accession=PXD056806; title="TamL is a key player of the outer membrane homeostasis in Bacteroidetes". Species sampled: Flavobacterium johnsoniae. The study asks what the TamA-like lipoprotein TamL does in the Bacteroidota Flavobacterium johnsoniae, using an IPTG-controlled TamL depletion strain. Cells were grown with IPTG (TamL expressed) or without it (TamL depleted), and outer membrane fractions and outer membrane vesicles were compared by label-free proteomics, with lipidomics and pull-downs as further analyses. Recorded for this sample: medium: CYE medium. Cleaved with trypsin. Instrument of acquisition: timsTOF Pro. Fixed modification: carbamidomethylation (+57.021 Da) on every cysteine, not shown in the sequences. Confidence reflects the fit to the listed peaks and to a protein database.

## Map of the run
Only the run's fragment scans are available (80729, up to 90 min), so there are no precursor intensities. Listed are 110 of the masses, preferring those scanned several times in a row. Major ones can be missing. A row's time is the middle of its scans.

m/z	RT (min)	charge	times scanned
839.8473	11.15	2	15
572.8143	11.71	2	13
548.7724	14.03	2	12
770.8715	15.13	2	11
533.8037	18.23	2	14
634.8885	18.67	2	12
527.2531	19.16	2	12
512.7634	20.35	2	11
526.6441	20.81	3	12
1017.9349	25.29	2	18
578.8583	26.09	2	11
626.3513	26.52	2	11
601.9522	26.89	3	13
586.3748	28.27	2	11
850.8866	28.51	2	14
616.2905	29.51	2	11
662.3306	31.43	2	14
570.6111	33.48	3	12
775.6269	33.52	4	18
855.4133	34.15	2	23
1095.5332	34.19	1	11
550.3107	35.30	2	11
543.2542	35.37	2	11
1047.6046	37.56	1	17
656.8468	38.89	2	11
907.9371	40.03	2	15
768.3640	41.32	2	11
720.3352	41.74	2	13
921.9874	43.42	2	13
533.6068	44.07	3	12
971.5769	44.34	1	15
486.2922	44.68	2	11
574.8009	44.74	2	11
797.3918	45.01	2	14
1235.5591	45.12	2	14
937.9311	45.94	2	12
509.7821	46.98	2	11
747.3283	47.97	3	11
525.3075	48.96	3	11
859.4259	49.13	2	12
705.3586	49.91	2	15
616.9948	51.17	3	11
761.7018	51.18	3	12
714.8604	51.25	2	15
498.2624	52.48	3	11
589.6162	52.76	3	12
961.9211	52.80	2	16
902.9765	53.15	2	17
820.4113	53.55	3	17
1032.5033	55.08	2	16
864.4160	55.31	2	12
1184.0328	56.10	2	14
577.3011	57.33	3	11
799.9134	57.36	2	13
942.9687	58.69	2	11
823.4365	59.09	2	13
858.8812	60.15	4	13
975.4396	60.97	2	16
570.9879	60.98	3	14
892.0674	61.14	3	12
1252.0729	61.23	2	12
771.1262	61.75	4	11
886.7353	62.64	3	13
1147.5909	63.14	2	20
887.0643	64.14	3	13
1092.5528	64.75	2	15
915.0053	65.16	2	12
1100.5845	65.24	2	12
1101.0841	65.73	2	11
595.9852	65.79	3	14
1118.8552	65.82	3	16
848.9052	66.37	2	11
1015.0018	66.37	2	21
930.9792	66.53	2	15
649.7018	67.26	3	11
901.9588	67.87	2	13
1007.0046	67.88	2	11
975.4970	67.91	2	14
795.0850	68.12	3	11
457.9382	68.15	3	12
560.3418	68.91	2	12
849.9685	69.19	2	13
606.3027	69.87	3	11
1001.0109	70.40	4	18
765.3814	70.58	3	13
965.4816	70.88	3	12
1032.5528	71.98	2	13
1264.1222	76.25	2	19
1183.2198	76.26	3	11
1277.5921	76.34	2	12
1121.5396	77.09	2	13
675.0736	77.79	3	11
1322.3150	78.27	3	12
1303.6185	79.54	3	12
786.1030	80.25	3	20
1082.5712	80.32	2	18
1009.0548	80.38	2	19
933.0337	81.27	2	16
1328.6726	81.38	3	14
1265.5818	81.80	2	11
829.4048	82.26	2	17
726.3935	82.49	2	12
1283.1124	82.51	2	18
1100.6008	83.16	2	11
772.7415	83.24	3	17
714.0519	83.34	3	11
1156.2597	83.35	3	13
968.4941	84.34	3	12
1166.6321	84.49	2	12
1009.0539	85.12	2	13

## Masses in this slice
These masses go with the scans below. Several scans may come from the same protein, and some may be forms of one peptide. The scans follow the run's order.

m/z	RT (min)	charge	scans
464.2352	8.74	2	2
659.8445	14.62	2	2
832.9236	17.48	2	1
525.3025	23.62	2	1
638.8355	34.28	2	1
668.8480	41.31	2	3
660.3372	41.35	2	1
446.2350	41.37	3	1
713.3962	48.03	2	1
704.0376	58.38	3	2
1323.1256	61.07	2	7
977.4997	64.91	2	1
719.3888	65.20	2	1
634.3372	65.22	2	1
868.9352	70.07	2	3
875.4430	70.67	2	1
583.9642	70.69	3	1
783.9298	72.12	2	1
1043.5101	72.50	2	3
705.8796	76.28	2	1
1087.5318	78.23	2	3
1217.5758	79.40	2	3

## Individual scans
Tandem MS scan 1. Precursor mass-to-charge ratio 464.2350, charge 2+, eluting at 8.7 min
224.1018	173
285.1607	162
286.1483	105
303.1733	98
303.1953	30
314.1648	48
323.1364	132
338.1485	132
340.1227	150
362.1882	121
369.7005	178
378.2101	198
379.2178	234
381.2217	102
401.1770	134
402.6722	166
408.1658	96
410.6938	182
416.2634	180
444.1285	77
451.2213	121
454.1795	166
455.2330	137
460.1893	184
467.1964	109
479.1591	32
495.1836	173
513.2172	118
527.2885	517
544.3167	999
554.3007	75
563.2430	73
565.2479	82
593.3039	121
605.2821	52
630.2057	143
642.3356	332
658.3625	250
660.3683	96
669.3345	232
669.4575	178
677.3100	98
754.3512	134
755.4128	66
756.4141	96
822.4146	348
Best candidate: DGPNQIQR [very high, 99%]
Protein: Cobalt-zinc-cadmium resistance protein CzcA (SAMN05444388_1253, A0A1M6Y2J2)
Fragment assignments: y4 at 544.3167, y4-NH3 at 527.2885, y5 at 658.3625, y6 2+ at 378.2101, y3 at 416.2634, y6-NH3 2+ at 369.7005, b5-NH3 at 495.1836, precursor-H2O 2+ at 455.2330, y2-NH3 at 286.1483, y2 at 303.1733, y6 at 755.4128

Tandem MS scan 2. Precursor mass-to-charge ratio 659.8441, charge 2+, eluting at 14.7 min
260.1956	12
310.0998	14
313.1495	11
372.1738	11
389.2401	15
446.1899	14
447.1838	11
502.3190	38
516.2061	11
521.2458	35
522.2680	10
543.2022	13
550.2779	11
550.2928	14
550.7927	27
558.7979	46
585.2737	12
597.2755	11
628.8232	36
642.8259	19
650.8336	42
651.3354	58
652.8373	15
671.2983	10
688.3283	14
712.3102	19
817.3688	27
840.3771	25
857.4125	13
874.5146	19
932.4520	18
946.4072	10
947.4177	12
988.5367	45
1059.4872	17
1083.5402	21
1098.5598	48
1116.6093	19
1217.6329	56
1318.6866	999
Best candidate: TTQDNKEIELK [very high, 99%]
Protein: Electron transport protein SCO1/SenC (Fjoh_2416, A5FH72)
Fragment assignments: precursor at 1318.6866, precursor-NH3 2+ at 651.3354, y10 at 1217.6329, y9-H2O at 1098.5598, y9 2+ at 558.7979, y8 at 988.5367, precursor-H2O 2+ at 650.8336, y4 at 502.3190, b9-H2O 2+ at 521.2458, b7 at 817.3688, y9 at 1116.6093, b9 at 1059.4872, y3 at 389.2401, b4 at 446.1899, b6 at 688.3283, b5-NH3 at 543.2022, y2 at 260.1956, b3-H2O at 313.1495, EIE internal at 372.1738, y9-NH3 2+ at 550.2779, b6-NH3 at 671.2983

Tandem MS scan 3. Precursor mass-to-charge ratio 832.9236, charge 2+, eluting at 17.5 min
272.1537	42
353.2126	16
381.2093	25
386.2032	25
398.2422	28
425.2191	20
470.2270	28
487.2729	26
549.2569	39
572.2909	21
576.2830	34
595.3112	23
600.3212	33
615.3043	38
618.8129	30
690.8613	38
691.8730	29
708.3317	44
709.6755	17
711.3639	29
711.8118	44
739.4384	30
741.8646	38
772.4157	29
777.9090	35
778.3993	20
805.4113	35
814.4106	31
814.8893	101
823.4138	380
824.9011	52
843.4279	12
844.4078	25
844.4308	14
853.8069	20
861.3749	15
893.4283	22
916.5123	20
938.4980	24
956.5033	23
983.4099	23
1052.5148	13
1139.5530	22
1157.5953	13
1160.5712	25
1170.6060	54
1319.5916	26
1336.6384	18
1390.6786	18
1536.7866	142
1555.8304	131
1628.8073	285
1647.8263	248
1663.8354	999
Best candidate: no confident match

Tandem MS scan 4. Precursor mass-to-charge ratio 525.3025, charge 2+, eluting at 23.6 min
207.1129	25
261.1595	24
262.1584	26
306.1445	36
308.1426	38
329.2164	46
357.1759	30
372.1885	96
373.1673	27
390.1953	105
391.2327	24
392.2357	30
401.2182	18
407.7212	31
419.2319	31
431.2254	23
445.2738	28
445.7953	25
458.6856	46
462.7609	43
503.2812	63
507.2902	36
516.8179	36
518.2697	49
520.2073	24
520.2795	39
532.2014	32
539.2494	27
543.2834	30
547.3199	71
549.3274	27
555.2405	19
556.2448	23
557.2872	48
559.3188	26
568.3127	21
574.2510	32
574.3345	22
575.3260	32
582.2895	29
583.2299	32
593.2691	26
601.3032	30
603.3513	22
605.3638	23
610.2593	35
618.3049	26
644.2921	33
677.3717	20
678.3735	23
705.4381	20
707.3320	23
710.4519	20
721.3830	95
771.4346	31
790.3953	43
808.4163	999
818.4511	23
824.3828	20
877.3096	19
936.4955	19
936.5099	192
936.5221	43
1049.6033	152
Best candidate: LKSFAIENK [very high, 99%]
Protein: Electron transport protein SCO1/SenC (Fjoh_2416, A5FH72)
Fragment assignments: y7 at 808.4163, y8 at 936.5099, y3 at 390.1953, y3-H2O at 372.1885, y6 at 721.3830, b5 at 547.3199, y4 at 503.2812, y5-NH3 at 557.2872, b3 at 329.2164, SFA internal at 306.1445, b7-H2O at 771.4346, IEN internal at 357.1759, y3-NH3 at 373.1673

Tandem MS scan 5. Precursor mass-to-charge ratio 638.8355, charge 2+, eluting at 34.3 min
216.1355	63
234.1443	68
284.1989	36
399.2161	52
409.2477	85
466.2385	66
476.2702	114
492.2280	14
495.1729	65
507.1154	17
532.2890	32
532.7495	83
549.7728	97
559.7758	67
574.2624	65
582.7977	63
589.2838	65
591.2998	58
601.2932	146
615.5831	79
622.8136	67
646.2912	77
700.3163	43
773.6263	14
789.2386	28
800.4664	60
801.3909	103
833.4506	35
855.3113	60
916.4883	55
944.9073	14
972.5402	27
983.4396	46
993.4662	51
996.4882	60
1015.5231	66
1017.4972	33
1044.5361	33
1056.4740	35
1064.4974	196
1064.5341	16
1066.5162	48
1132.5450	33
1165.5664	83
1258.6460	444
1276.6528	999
Best candidate: LVADMRDIESK [very high, 99%]
Protein: Electron transport protein SCO1/SenC (Fjoh_2416, A5FH72)
Fragment assignments: precursor at 1276.6528, y9 at 1064.4974, y4 at 476.2702, b7 at 801.3909, y9 2+ at 532.7495, y2 at 234.1443, y5-NH3 at 574.2624, y2-H2O at 216.1355, y5 at 591.2998, b4 at 399.2161, y8 at 993.4662, b3 at 284.1989

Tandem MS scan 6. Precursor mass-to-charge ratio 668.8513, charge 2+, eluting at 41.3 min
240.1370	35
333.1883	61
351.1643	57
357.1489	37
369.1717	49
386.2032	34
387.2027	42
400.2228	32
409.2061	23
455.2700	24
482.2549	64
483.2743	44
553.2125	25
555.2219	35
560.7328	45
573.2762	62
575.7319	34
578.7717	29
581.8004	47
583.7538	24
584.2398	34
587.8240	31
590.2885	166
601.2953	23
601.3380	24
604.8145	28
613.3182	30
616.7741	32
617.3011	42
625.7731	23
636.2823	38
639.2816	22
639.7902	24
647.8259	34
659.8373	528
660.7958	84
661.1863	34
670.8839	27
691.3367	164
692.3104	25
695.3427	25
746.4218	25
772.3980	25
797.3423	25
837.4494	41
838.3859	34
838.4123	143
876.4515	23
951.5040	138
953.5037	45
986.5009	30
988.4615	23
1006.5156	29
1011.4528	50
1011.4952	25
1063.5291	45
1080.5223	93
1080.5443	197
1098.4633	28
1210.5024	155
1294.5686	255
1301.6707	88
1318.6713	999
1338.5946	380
Best candidate: QKELFTQEWK [very high, 99%]
Protein: Cobalt-zinc-cadmium resistance protein CzcA (SAMN05444388_1253, A0A1M6Y2J2)
Fragment assignments: precursor-H2O 2+ at 659.8373, y8 at 1080.5443, y4 at 590.2885, y5 at 691.3367, y6 at 838.4123, y7 at 951.5040, b4-NH3 at 482.2549, y4-NH3 at 573.2762, y2 at 333.1883, b3-NH3 at 369.1717, y8-NH3 at 1063.5291, b2-NH3 at 240.1370, b3 at 386.2032, b8-H2O at 986.5009, y9 2+ at 604.8145

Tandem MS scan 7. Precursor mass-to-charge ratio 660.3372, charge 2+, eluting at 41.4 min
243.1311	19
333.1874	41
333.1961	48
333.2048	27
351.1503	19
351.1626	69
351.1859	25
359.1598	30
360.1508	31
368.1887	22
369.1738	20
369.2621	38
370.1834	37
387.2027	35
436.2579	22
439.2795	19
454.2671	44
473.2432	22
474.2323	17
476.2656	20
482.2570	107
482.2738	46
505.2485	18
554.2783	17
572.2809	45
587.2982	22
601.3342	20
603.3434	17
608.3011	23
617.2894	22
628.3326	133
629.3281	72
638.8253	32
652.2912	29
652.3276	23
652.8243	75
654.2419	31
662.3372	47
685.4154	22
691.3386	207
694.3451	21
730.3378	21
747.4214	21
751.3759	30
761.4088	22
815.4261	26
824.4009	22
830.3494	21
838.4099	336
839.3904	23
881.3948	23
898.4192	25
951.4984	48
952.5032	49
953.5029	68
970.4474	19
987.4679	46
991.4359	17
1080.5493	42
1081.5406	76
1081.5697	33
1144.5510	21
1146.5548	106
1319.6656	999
Relative to scan 6, this peptide measures about 17.03 Da lighter. Recurring here: that scan's y2, y5, y6, y7 and y8. Shifted by that mass: that scan's b3 to 369.1738.
Best candidate: (-17.03)-QKELFTQEWK [very high, 99%]
Protein: Cobalt-zinc-cadmium resistance protein CzcA (SAMN05444388_1253, A0A1M6Y2J2)
Fragment assignments: precursor at 1319.6656, y6 at 838.4099, y5 at 691.3386, b4 at 482.2570, b5 at 629.3281, b3-H2O at 351.1626, y7 13C at 952.5032, y2 at 333.1961, y7 at 951.4984, b8 at 987.4679, y4-H2O at 572.2809, a4 at 454.2671, y8 at 1080.5493, a5 at 601.3342, b3 at 369.1738, b8-NH3 at 970.4474

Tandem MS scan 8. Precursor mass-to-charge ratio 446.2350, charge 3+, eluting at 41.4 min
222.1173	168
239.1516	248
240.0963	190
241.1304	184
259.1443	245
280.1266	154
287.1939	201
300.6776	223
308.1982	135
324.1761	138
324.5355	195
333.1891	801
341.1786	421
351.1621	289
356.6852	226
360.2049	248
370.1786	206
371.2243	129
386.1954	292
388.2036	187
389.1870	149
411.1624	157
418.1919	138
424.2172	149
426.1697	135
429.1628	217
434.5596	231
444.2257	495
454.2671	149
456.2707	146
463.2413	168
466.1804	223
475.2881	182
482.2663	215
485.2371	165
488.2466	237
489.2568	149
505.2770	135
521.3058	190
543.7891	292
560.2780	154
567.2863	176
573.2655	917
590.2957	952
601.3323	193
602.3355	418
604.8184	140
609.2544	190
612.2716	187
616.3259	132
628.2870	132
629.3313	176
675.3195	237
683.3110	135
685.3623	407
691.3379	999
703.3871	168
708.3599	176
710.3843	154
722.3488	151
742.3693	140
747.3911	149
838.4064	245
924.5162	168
Same neutral mass as scan 6, in a different charge state and at about the same time. Recurring here: that scan's y2, y4, y5, y6 and y9 2+.
Best candidate: QKELFTQEWK [very high, 99%]
Protein: Cobalt-zinc-cadmium resistance protein CzcA (SAMN05444388_1253, A0A1M6Y2J2)
Fragment assignments: y5 at 691.3379, y4 at 590.2957, y4-NH3 at 573.2655, y2 at 333.1891, y3-H2O at 444.2257, b2-H2O at 239.1516, y6 at 838.4064, b4-NH3 at 482.2663, b5-NH3 at 629.3313, b6 at 747.3911, y9 2+ at 604.8184, KEL internal at 371.2243

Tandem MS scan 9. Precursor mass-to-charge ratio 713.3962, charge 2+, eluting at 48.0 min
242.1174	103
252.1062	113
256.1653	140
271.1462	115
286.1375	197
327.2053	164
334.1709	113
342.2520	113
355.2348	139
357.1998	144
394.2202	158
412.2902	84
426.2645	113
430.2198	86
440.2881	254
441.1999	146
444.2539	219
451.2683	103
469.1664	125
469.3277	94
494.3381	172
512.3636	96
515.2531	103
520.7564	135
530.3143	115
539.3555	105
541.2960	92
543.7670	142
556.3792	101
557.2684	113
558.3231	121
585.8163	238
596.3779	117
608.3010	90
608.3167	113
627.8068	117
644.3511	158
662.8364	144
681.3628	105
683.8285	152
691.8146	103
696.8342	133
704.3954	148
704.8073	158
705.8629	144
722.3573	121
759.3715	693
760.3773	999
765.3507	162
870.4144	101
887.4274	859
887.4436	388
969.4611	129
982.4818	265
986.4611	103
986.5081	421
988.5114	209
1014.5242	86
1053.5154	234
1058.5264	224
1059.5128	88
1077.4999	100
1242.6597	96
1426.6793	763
Best candidate: AIALAVQN(+0.98)NQNLR [high, 95%]
Protein: Cobalt-zinc-cadmium resistance protein CzcA (SAMN05444388_1253, A0A1M6Y2J2)
Fragment assignments: y7 at 887.4274, y6 at 759.3715, y8 at 986.5081, b5 at 440.2881, y10 2+ at 585.8163, y5 at 644.3511, precursor-H2O 2+ at 704.3954, b3 at 256.1653, ALAV internal at 355.2348, y9-NH3 2+ at 520.7564, y8-NH3 at 969.4611, y4 at 530.3143, b6 at 539.3555, y7-NH3 at 870.4144, a5 at 412.2902

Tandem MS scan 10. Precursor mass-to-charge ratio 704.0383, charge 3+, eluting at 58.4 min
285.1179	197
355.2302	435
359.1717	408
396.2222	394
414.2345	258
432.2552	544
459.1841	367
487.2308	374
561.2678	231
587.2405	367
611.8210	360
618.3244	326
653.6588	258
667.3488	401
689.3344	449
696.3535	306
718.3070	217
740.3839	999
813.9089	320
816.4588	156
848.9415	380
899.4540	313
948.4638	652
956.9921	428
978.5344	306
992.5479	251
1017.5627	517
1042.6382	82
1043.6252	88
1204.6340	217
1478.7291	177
Best candidate: VVNTAFAGQSTGLVFEGEKR [high, 90%]
Protein: Cobalt-zinc-cadmium resistance protein CzcA (SAMN05444388_1253, A0A1M6Y2J2)
Fragment assignments: y3 at 432.2552, y12-NH3 2+ at 667.3488, b4-H2O at 396.2222, y16 2+ at 848.9415, y11 2+ at 611.8210, y5 at 618.3244, y17 2+ at 899.4540, b4 at 414.2345, y11-H2O at 1204.6340

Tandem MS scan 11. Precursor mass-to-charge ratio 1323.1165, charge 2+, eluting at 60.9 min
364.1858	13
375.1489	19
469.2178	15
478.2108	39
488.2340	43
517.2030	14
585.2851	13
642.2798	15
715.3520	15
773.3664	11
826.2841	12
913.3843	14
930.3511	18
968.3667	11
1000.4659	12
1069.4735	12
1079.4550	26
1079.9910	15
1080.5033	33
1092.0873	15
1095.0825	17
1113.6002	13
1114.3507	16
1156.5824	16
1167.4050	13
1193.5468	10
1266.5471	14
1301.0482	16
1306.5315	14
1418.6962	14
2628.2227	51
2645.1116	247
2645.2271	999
Best candidate: TSADIPQTGITADYGQINSAYN(+0.98)DTK [moderate, 70%]
Protein: Cobalt-zinc-cadmium resistance protein CzcA (SAMN05444388_1253, A0A1M6Y2J2), if the peptide is right
Fragment assignments: b5 at 488.2340, y4 at 478.2108, b4 at 375.1489, b12 at 1156.5824, y8 at 913.3843, b6 at 585.2851, y22 2+ at 1193.5468

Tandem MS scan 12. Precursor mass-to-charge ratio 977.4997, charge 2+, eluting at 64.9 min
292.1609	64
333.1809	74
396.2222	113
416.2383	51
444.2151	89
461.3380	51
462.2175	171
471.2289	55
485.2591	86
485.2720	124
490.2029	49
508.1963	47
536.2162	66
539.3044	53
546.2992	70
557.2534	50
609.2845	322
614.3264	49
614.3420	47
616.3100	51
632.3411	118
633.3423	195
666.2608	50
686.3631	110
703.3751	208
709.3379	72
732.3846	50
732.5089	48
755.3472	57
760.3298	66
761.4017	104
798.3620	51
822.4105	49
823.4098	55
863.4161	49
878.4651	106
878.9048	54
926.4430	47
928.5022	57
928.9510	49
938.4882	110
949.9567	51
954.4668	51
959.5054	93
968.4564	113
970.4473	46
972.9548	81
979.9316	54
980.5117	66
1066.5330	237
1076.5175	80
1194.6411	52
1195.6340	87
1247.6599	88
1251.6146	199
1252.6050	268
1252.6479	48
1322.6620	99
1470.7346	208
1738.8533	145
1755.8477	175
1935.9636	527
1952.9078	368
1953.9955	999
Best candidate: VVNTAFAGQSTGLVFEGEK [very high, 99%]
Protein: Cobalt-zinc-cadmium resistance protein CzcA (SAMN05444388_1253, A0A1M6Y2J2)
Fragment assignments: precursor at 1953.9955, y5 at 609.2845, y10 at 1066.5330, b7 at 703.3751, y12 at 1251.6146, y17 at 1755.8477, y4 at 462.2175, y17-NH3 at 1738.8533, b5 at 485.2720, b6 at 632.3411, b4-H2O at 396.2222, b7-NH3 at 686.3631, y8 at 878.4651, y13 at 1322.6620, y4-H2O at 444.2151, b11 at 1076.5175, y3 at 333.1809, b6-H2O at 614.3264

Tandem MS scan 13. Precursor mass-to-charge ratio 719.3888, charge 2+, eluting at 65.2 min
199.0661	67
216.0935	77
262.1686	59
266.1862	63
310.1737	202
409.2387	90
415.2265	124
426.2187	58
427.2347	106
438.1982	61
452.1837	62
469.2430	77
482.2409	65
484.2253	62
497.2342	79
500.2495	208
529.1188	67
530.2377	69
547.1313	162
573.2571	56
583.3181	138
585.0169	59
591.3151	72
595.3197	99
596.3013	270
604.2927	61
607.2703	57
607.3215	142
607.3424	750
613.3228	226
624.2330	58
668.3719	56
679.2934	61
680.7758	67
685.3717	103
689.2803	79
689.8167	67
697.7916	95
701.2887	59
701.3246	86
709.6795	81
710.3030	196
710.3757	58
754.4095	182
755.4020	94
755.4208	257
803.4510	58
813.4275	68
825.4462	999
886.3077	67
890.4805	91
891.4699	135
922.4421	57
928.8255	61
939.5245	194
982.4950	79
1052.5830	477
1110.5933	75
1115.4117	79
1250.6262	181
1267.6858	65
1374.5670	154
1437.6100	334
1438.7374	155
Best candidate: GISQNIAFPTVYK [very high, 99%]
Protein: Cobalt-zinc-cadmium resistance protein CzcA (SAMN05444388_1253, A0A1M6Y2J2)
Fragment assignments: y7 at 825.4462, y5 at 607.3424, y9 at 1052.5830, b6-NH3 at 596.3013, b6 at 613.3228, b5 at 500.2495, y2 at 310.1737, y6 at 754.4095, y11-NH3 at 1250.6262, b6-H2O at 595.3197, y3 at 409.2387, b11-H2O at 1110.5933, b8-H2O at 813.4275, b5-H2O at 482.2409, y11 at 1267.6858, precursor-H2O 2+ at 710.3757

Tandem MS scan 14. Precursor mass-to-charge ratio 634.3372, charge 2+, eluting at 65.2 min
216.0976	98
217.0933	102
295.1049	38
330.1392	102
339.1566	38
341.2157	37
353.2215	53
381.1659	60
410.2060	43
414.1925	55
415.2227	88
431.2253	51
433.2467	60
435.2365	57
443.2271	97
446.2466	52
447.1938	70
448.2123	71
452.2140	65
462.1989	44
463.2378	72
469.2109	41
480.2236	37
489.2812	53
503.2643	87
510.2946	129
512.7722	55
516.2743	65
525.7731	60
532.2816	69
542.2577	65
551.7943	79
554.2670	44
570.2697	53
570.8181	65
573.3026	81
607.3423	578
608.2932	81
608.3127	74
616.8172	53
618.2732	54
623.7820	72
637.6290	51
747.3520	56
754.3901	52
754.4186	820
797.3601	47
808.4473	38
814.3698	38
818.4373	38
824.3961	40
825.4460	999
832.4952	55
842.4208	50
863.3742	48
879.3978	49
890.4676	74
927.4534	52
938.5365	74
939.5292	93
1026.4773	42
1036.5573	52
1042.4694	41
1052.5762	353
Compared with scan 13, the neutral mass is about 170.10 Da lighter. Recurring here: that scan's y5, y6, y7 and y9. Shifted by that mass: scan 13's b5 to 330.1392 (b3 here), b6 to 443.2271 (b4 here).
Best candidate: SQNIAFPTVYK [very high, 99%]
Protein: Cobalt-zinc-cadmium resistance protein CzcA (SAMN05444388_1253, A0A1M6Y2J2)
Fragment assignments: y7 at 825.4460, y6 at 754.4186, y5 at 607.3423, y9 at 1052.5762, y4 at 510.2946, b3 at 330.1392, b2 at 216.0976, b4 at 443.2271, y8 at 938.5365, b8-NH3 at 842.4208

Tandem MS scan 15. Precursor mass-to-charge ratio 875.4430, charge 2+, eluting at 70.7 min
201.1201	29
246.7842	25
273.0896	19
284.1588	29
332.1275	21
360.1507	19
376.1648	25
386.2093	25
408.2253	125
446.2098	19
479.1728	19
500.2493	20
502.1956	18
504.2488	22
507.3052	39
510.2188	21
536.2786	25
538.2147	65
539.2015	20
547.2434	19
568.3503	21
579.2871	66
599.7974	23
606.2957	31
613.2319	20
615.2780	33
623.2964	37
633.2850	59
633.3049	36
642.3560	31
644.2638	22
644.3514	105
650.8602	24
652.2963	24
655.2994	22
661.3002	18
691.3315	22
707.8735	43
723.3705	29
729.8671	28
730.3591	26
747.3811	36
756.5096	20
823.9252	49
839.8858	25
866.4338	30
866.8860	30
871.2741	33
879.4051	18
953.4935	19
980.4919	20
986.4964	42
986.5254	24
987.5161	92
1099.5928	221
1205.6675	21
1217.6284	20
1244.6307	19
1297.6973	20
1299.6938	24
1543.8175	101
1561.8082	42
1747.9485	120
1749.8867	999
Best candidate: TSFDSIIDVQHVNFK [very high, 99%]
Protein: ATP-binding cassette, subfamily B, MsbA (SAMN05444388_10396, A0A1M5KJ47)
Fragment assignments: precursor at 1749.8867, y9 at 1099.5928, y3 at 408.2253, y5 at 644.3514, y13-H2O at 1543.8175, b5 at 538.2147, b6-H2O at 633.2850, y12 2+ at 707.8735, y8 at 986.4964, y13 at 1561.8082, precursor-H2O 2+ at 866.4338, y11 at 1299.6938, a5 at 510.2188, b8 at 879.4051

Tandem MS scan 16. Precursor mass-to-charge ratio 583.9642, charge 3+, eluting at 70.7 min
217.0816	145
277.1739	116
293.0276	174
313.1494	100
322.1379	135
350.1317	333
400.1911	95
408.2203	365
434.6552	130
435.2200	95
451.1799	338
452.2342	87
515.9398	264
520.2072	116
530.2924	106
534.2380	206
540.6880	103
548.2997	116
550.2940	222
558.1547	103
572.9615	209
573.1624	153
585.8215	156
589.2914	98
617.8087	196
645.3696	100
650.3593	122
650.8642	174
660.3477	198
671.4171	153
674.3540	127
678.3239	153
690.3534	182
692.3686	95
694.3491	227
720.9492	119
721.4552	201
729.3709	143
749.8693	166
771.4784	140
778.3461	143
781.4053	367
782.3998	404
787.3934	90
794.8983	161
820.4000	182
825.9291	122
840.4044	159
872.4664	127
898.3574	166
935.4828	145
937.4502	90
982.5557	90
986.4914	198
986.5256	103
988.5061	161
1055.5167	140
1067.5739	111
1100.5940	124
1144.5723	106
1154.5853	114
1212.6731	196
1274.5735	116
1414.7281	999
Best candidate: TSFDSIIDVQHVNFK [very high, 99%]
Protein: ATP-binding cassette, subfamily B, MsbA (SAMN05444388_10396, A0A1M5KJ47)
Fragment assignments: y12 at 1414.7281, y13 2+ at 781.4053, y3 at 408.2203, b4 at 451.1799, SFD internal at 350.1317, y9 2+ at 550.2940, y8 at 986.4914, y10 at 1212.6731, y11 2+ 13C at 650.8642, y11 2+ at 650.3593, b5-H2O at 520.2072

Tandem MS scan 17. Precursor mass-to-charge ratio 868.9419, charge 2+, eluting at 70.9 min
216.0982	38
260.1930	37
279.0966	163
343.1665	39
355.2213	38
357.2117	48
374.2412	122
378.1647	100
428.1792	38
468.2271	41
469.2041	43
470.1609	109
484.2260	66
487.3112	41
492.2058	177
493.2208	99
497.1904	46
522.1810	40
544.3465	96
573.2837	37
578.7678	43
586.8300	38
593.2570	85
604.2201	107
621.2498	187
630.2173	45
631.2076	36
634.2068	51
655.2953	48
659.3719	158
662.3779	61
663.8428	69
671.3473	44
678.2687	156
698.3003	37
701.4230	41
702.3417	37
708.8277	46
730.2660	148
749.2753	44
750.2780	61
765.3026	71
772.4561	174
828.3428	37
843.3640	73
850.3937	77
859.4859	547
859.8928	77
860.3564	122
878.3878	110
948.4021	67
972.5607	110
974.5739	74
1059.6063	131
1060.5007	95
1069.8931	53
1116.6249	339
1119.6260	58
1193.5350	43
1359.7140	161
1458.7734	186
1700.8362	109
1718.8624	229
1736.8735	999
Best candidate: YDVNEGSISIDGINIK [very high, 99%]
Protein: ATP-binding cassette, subfamily B, MsbA (SAMN05444388_10396, A0A1M5KJ47)
Fragment assignments: precursor at 1736.8735, y8 at 859.4859, y11 at 1116.6249, b5 at 621.2498, y14 at 1458.7734, b4 at 492.2058, y7 at 772.4561, b2 at 279.0966, y13 at 1359.7140, y6 at 659.3719, b6 at 678.2687, y10 at 1059.6063, y3 at 374.2412, y9 at 972.5607, b8 at 878.3878, b5-NH3 at 604.2201, b3 at 378.1647, y5 at 544.3465, b10-H2O at 1060.5007, a5 at 593.2570, a8 at 850.3937, b7 at 765.3026, b9-NH3 at 948.4021, y3-NH3 at 357.2117, y13-H2O 2+ at 671.3473, b11 at 1193.5350, y2 at 260.1930

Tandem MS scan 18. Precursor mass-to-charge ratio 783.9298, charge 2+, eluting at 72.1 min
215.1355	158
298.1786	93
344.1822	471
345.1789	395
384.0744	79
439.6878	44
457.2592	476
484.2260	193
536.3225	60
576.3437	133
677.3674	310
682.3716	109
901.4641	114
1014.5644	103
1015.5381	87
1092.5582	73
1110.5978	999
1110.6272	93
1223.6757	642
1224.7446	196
Best candidate: TLELPLAFYSEKR [high, 90%]
Protein: ATP-binding cassette, subfamily B, MsbA (SAMN05444388_10396, A0A1M5KJ47)
Fragment assignments: y9 at 1110.5978, y10 at 1223.6757, b4 at 457.2592, b3 at 344.1822, SEK internal at 345.1789, b2 at 215.1355

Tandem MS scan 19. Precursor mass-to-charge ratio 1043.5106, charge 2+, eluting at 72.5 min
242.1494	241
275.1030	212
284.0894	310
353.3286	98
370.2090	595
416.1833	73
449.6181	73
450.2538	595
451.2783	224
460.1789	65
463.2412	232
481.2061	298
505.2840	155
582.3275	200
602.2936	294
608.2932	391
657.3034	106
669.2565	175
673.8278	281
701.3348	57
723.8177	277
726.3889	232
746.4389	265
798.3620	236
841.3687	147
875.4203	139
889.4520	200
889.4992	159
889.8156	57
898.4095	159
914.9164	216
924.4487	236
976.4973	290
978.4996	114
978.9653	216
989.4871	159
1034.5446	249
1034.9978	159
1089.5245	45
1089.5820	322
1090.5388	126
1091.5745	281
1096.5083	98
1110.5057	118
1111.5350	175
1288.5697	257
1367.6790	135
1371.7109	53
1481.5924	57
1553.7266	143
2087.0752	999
Best candidate: LQQYGEDYLSYYITTTK [very high, 99%]
Protein: ATP-binding cassette, subfamily B, MsbA (SAMN05444388_10396, A0A1M5KJ47)
Fragment assignments: b3 at 370.2090, y4 at 450.2538, y9 at 1089.5820, y8 at 976.4973, b2 at 242.1494, y6 at 726.3889, y7 at 889.4520, precursor-NH3 2+ at 1034.9978, y13 at 1553.7266, y11 at 1367.6790, b9 at 1110.5057, b6-H2O at 701.3348

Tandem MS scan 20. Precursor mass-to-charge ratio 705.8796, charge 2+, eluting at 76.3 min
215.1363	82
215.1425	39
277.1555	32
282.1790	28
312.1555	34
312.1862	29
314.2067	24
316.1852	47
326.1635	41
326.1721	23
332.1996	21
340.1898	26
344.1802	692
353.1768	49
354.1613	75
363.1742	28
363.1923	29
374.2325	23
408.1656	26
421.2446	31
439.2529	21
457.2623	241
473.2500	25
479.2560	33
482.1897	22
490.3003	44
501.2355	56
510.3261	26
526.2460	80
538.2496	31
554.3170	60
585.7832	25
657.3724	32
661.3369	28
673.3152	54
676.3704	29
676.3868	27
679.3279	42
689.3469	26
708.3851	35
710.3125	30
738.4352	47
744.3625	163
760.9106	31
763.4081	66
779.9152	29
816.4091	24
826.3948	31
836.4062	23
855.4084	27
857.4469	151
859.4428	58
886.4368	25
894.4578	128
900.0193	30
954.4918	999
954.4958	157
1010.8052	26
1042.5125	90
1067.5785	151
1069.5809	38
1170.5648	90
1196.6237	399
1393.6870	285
Against scan 18, this peptide measures about 156.10 Da lighter. Shared peaks include that scan's b2, b3 and b4. Moved by the same mass: scan 18's y9 to 954.4918 (y8 here), y10 to 1067.5785 (y9 here).
Best candidate: TLELPLAFYSEK [very high, 99%]
Protein: ATP-binding cassette, subfamily B, MsbA (SAMN05444388_10396, A0A1M5KJ47)
Fragment assignments: y8 at 954.4918, b3 at 344.1802, y10 at 1196.6237, b4 at 457.2623, y6 at 744.3625, y7 at 857.4469, y9 at 1067.5785, b2 at 215.1363, y4 at 526.2460, b5 at 554.3170, y5 at 673.3152, b7 at 738.4352, a3 at 316.1852, y3 at 363.1923, PLA internal at 282.1790, b3-H2O at 326.1721, b4-H2O at 439.2529

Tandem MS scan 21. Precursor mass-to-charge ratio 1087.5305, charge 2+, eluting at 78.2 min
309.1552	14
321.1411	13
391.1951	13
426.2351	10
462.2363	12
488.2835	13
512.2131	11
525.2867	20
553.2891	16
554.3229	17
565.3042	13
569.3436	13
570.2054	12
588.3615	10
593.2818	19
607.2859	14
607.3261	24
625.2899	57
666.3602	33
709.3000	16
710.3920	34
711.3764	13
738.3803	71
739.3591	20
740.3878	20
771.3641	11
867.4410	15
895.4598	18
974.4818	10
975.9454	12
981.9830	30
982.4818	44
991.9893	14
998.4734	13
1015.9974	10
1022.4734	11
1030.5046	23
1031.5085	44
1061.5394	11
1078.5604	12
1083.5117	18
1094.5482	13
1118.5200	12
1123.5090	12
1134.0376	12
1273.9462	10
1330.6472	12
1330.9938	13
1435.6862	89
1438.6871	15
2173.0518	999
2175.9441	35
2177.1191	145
Best candidate: NPPIMILDEATSALDTESEK [high, 90%]
Protein: ATP-binding cassette, subfamily B, MsbA (SAMN05444388_10396, A0A1M5KJ47)
Fragment assignments: y18 2+ 13C at 982.4818, b6 at 666.3602, y18 2+ at 981.9830, y19 2+ at 1030.5046, a5 at 525.2867, y5 at 593.2818, b5 at 553.2891, b3 at 309.1552, b10 at 1094.5482

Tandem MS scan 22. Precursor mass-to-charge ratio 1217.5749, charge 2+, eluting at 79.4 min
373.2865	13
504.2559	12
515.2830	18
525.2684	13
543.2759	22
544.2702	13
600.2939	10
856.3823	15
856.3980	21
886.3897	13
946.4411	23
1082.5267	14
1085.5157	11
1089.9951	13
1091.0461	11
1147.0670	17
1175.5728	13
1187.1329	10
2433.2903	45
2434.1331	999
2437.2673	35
Best candidate: IGSGEVPTDPMPMDASDMMVILK [low, 60%]
Protein: Cobalt-zinc-cadmium resistance protein CzcA (SAMN05444388_1253, A0A1M6Y2J2), if the peptide is right
Fragment assignments: precursor at 2434.1331, y17 2+ at 946.4411, b6 at 543.2759, b9 at 856.3980, a6 at 515.2830, b6-H2O at 525.2684, y3 at 373.2865

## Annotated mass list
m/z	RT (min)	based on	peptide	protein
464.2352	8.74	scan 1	DGPNQIQR	Cobalt-zinc-cadmium resistance protein CzcA (A0A1M6Y2J2)
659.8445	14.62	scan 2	TTQDNKEIELK	Electron transport protein SCO1/SenC (A5FH72)
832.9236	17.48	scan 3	unknown	-
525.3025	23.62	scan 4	LKSFAIENK	Electron transport protein SCO1/SenC (A5FH72)
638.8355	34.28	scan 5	LVADMRDIESK	Electron transport protein SCO1/SenC (A5FH72)
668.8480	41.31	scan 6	QKELFTQEWK	Cobalt-zinc-cadmium resistance protein CzcA (A0A1M6Y2J2)
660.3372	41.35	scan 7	(-17.03)-QKELFTQEWK	Cobalt-zinc-cadmium resistance protein CzcA (A0A1M6Y2J2)
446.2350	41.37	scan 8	QKELFTQEWK	Cobalt-zinc-cadmium resistance protein CzcA (A0A1M6Y2J2)
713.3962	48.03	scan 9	AIALAVQN(+0.98)NQNLR	Cobalt-zinc-cadmium resistance protein CzcA (A0A1M6Y2J2)
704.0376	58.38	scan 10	VVNTAFAGQSTGLVFEGEKR	Cobalt-zinc-cadmium resistance protein CzcA (A0A1M6Y2J2)
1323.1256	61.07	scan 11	TSADIPQTGITADYGQINSAYN(+0.98)DTK (uncertain)	Cobalt-zinc-cadmium resistance protein CzcA (A0A1M6Y2J2), if the peptide is right
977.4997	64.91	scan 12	VVNTAFAGQSTGLVFEGEK	Cobalt-zinc-cadmium resistance protein CzcA (A0A1M6Y2J2)
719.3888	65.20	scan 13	GISQNIAFPTVYK	Cobalt-zinc-cadmium resistance protein CzcA (A0A1M6Y2J2)
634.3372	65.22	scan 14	SQNIAFPTVYK	Cobalt-zinc-cadmium resistance protein CzcA (A0A1M6Y2J2)
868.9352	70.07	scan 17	YDVNEGSISIDGINIK	ATP-binding cassette, subfamily B, MsbA (A0A1M5KJ47)
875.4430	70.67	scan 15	TSFDSIIDVQHVNFK	ATP-binding cassette, subfamily B, MsbA (A0A1M5KJ47)
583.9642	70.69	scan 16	TSFDSIIDVQHVNFK	ATP-binding cassette, subfamily B, MsbA (A0A1M5KJ47)
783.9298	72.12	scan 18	TLELPLAFYSEKR	ATP-binding cassette, subfamily B, MsbA (A0A1M5KJ47)
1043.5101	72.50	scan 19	LQQYGEDYLSYYITTTK	ATP-binding cassette, subfamily B, MsbA (A0A1M5KJ47)
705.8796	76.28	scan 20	TLELPLAFYSEK	ATP-binding cassette, subfamily B, MsbA (A0A1M5KJ47)
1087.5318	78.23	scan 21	NPPIMILDEATSALDTESEK	ATP-binding cassette, subfamily B, MsbA (A0A1M5KJ47)
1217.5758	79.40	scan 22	IGSGEVPTDPMPMDASDMMVILK (uncertain)	Cobalt-zinc-cadmium resistance protein CzcA (A0A1M6Y2J2), if the peptide is right

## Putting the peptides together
- Scans 1, 6, 7, 8, 9, 10, 12, 13 and 14: 7 peptides of Cobalt-zinc-cadmium resistance protein CzcA (SAMN05444388_1253, A0A1M6Y2J2). These scans cover residues 752-771, 814-821, 1075-1087, 1128-1140 and 1142-1151 of its 1446 residues. Scans 11 and 22 may belong here too.
- Scans 2, 4 and 5: 3 peptides of Electron transport protein SCO1/SenC (Fjoh_2416, A5FH72). These scans cover residues 47-57, 80-90 and 116-124 of its 199 residues.
- Scans 15, 16, 17, 18, 19, 20 and 21: 6 peptides of ATP-binding cassette, subfamily B, MsbA (SAMN05444388_10396, A0A1M5KJ47). These scans cover residues 65-81, 134-146, 365-379, 420-435 and 524-543 of its 609 residues.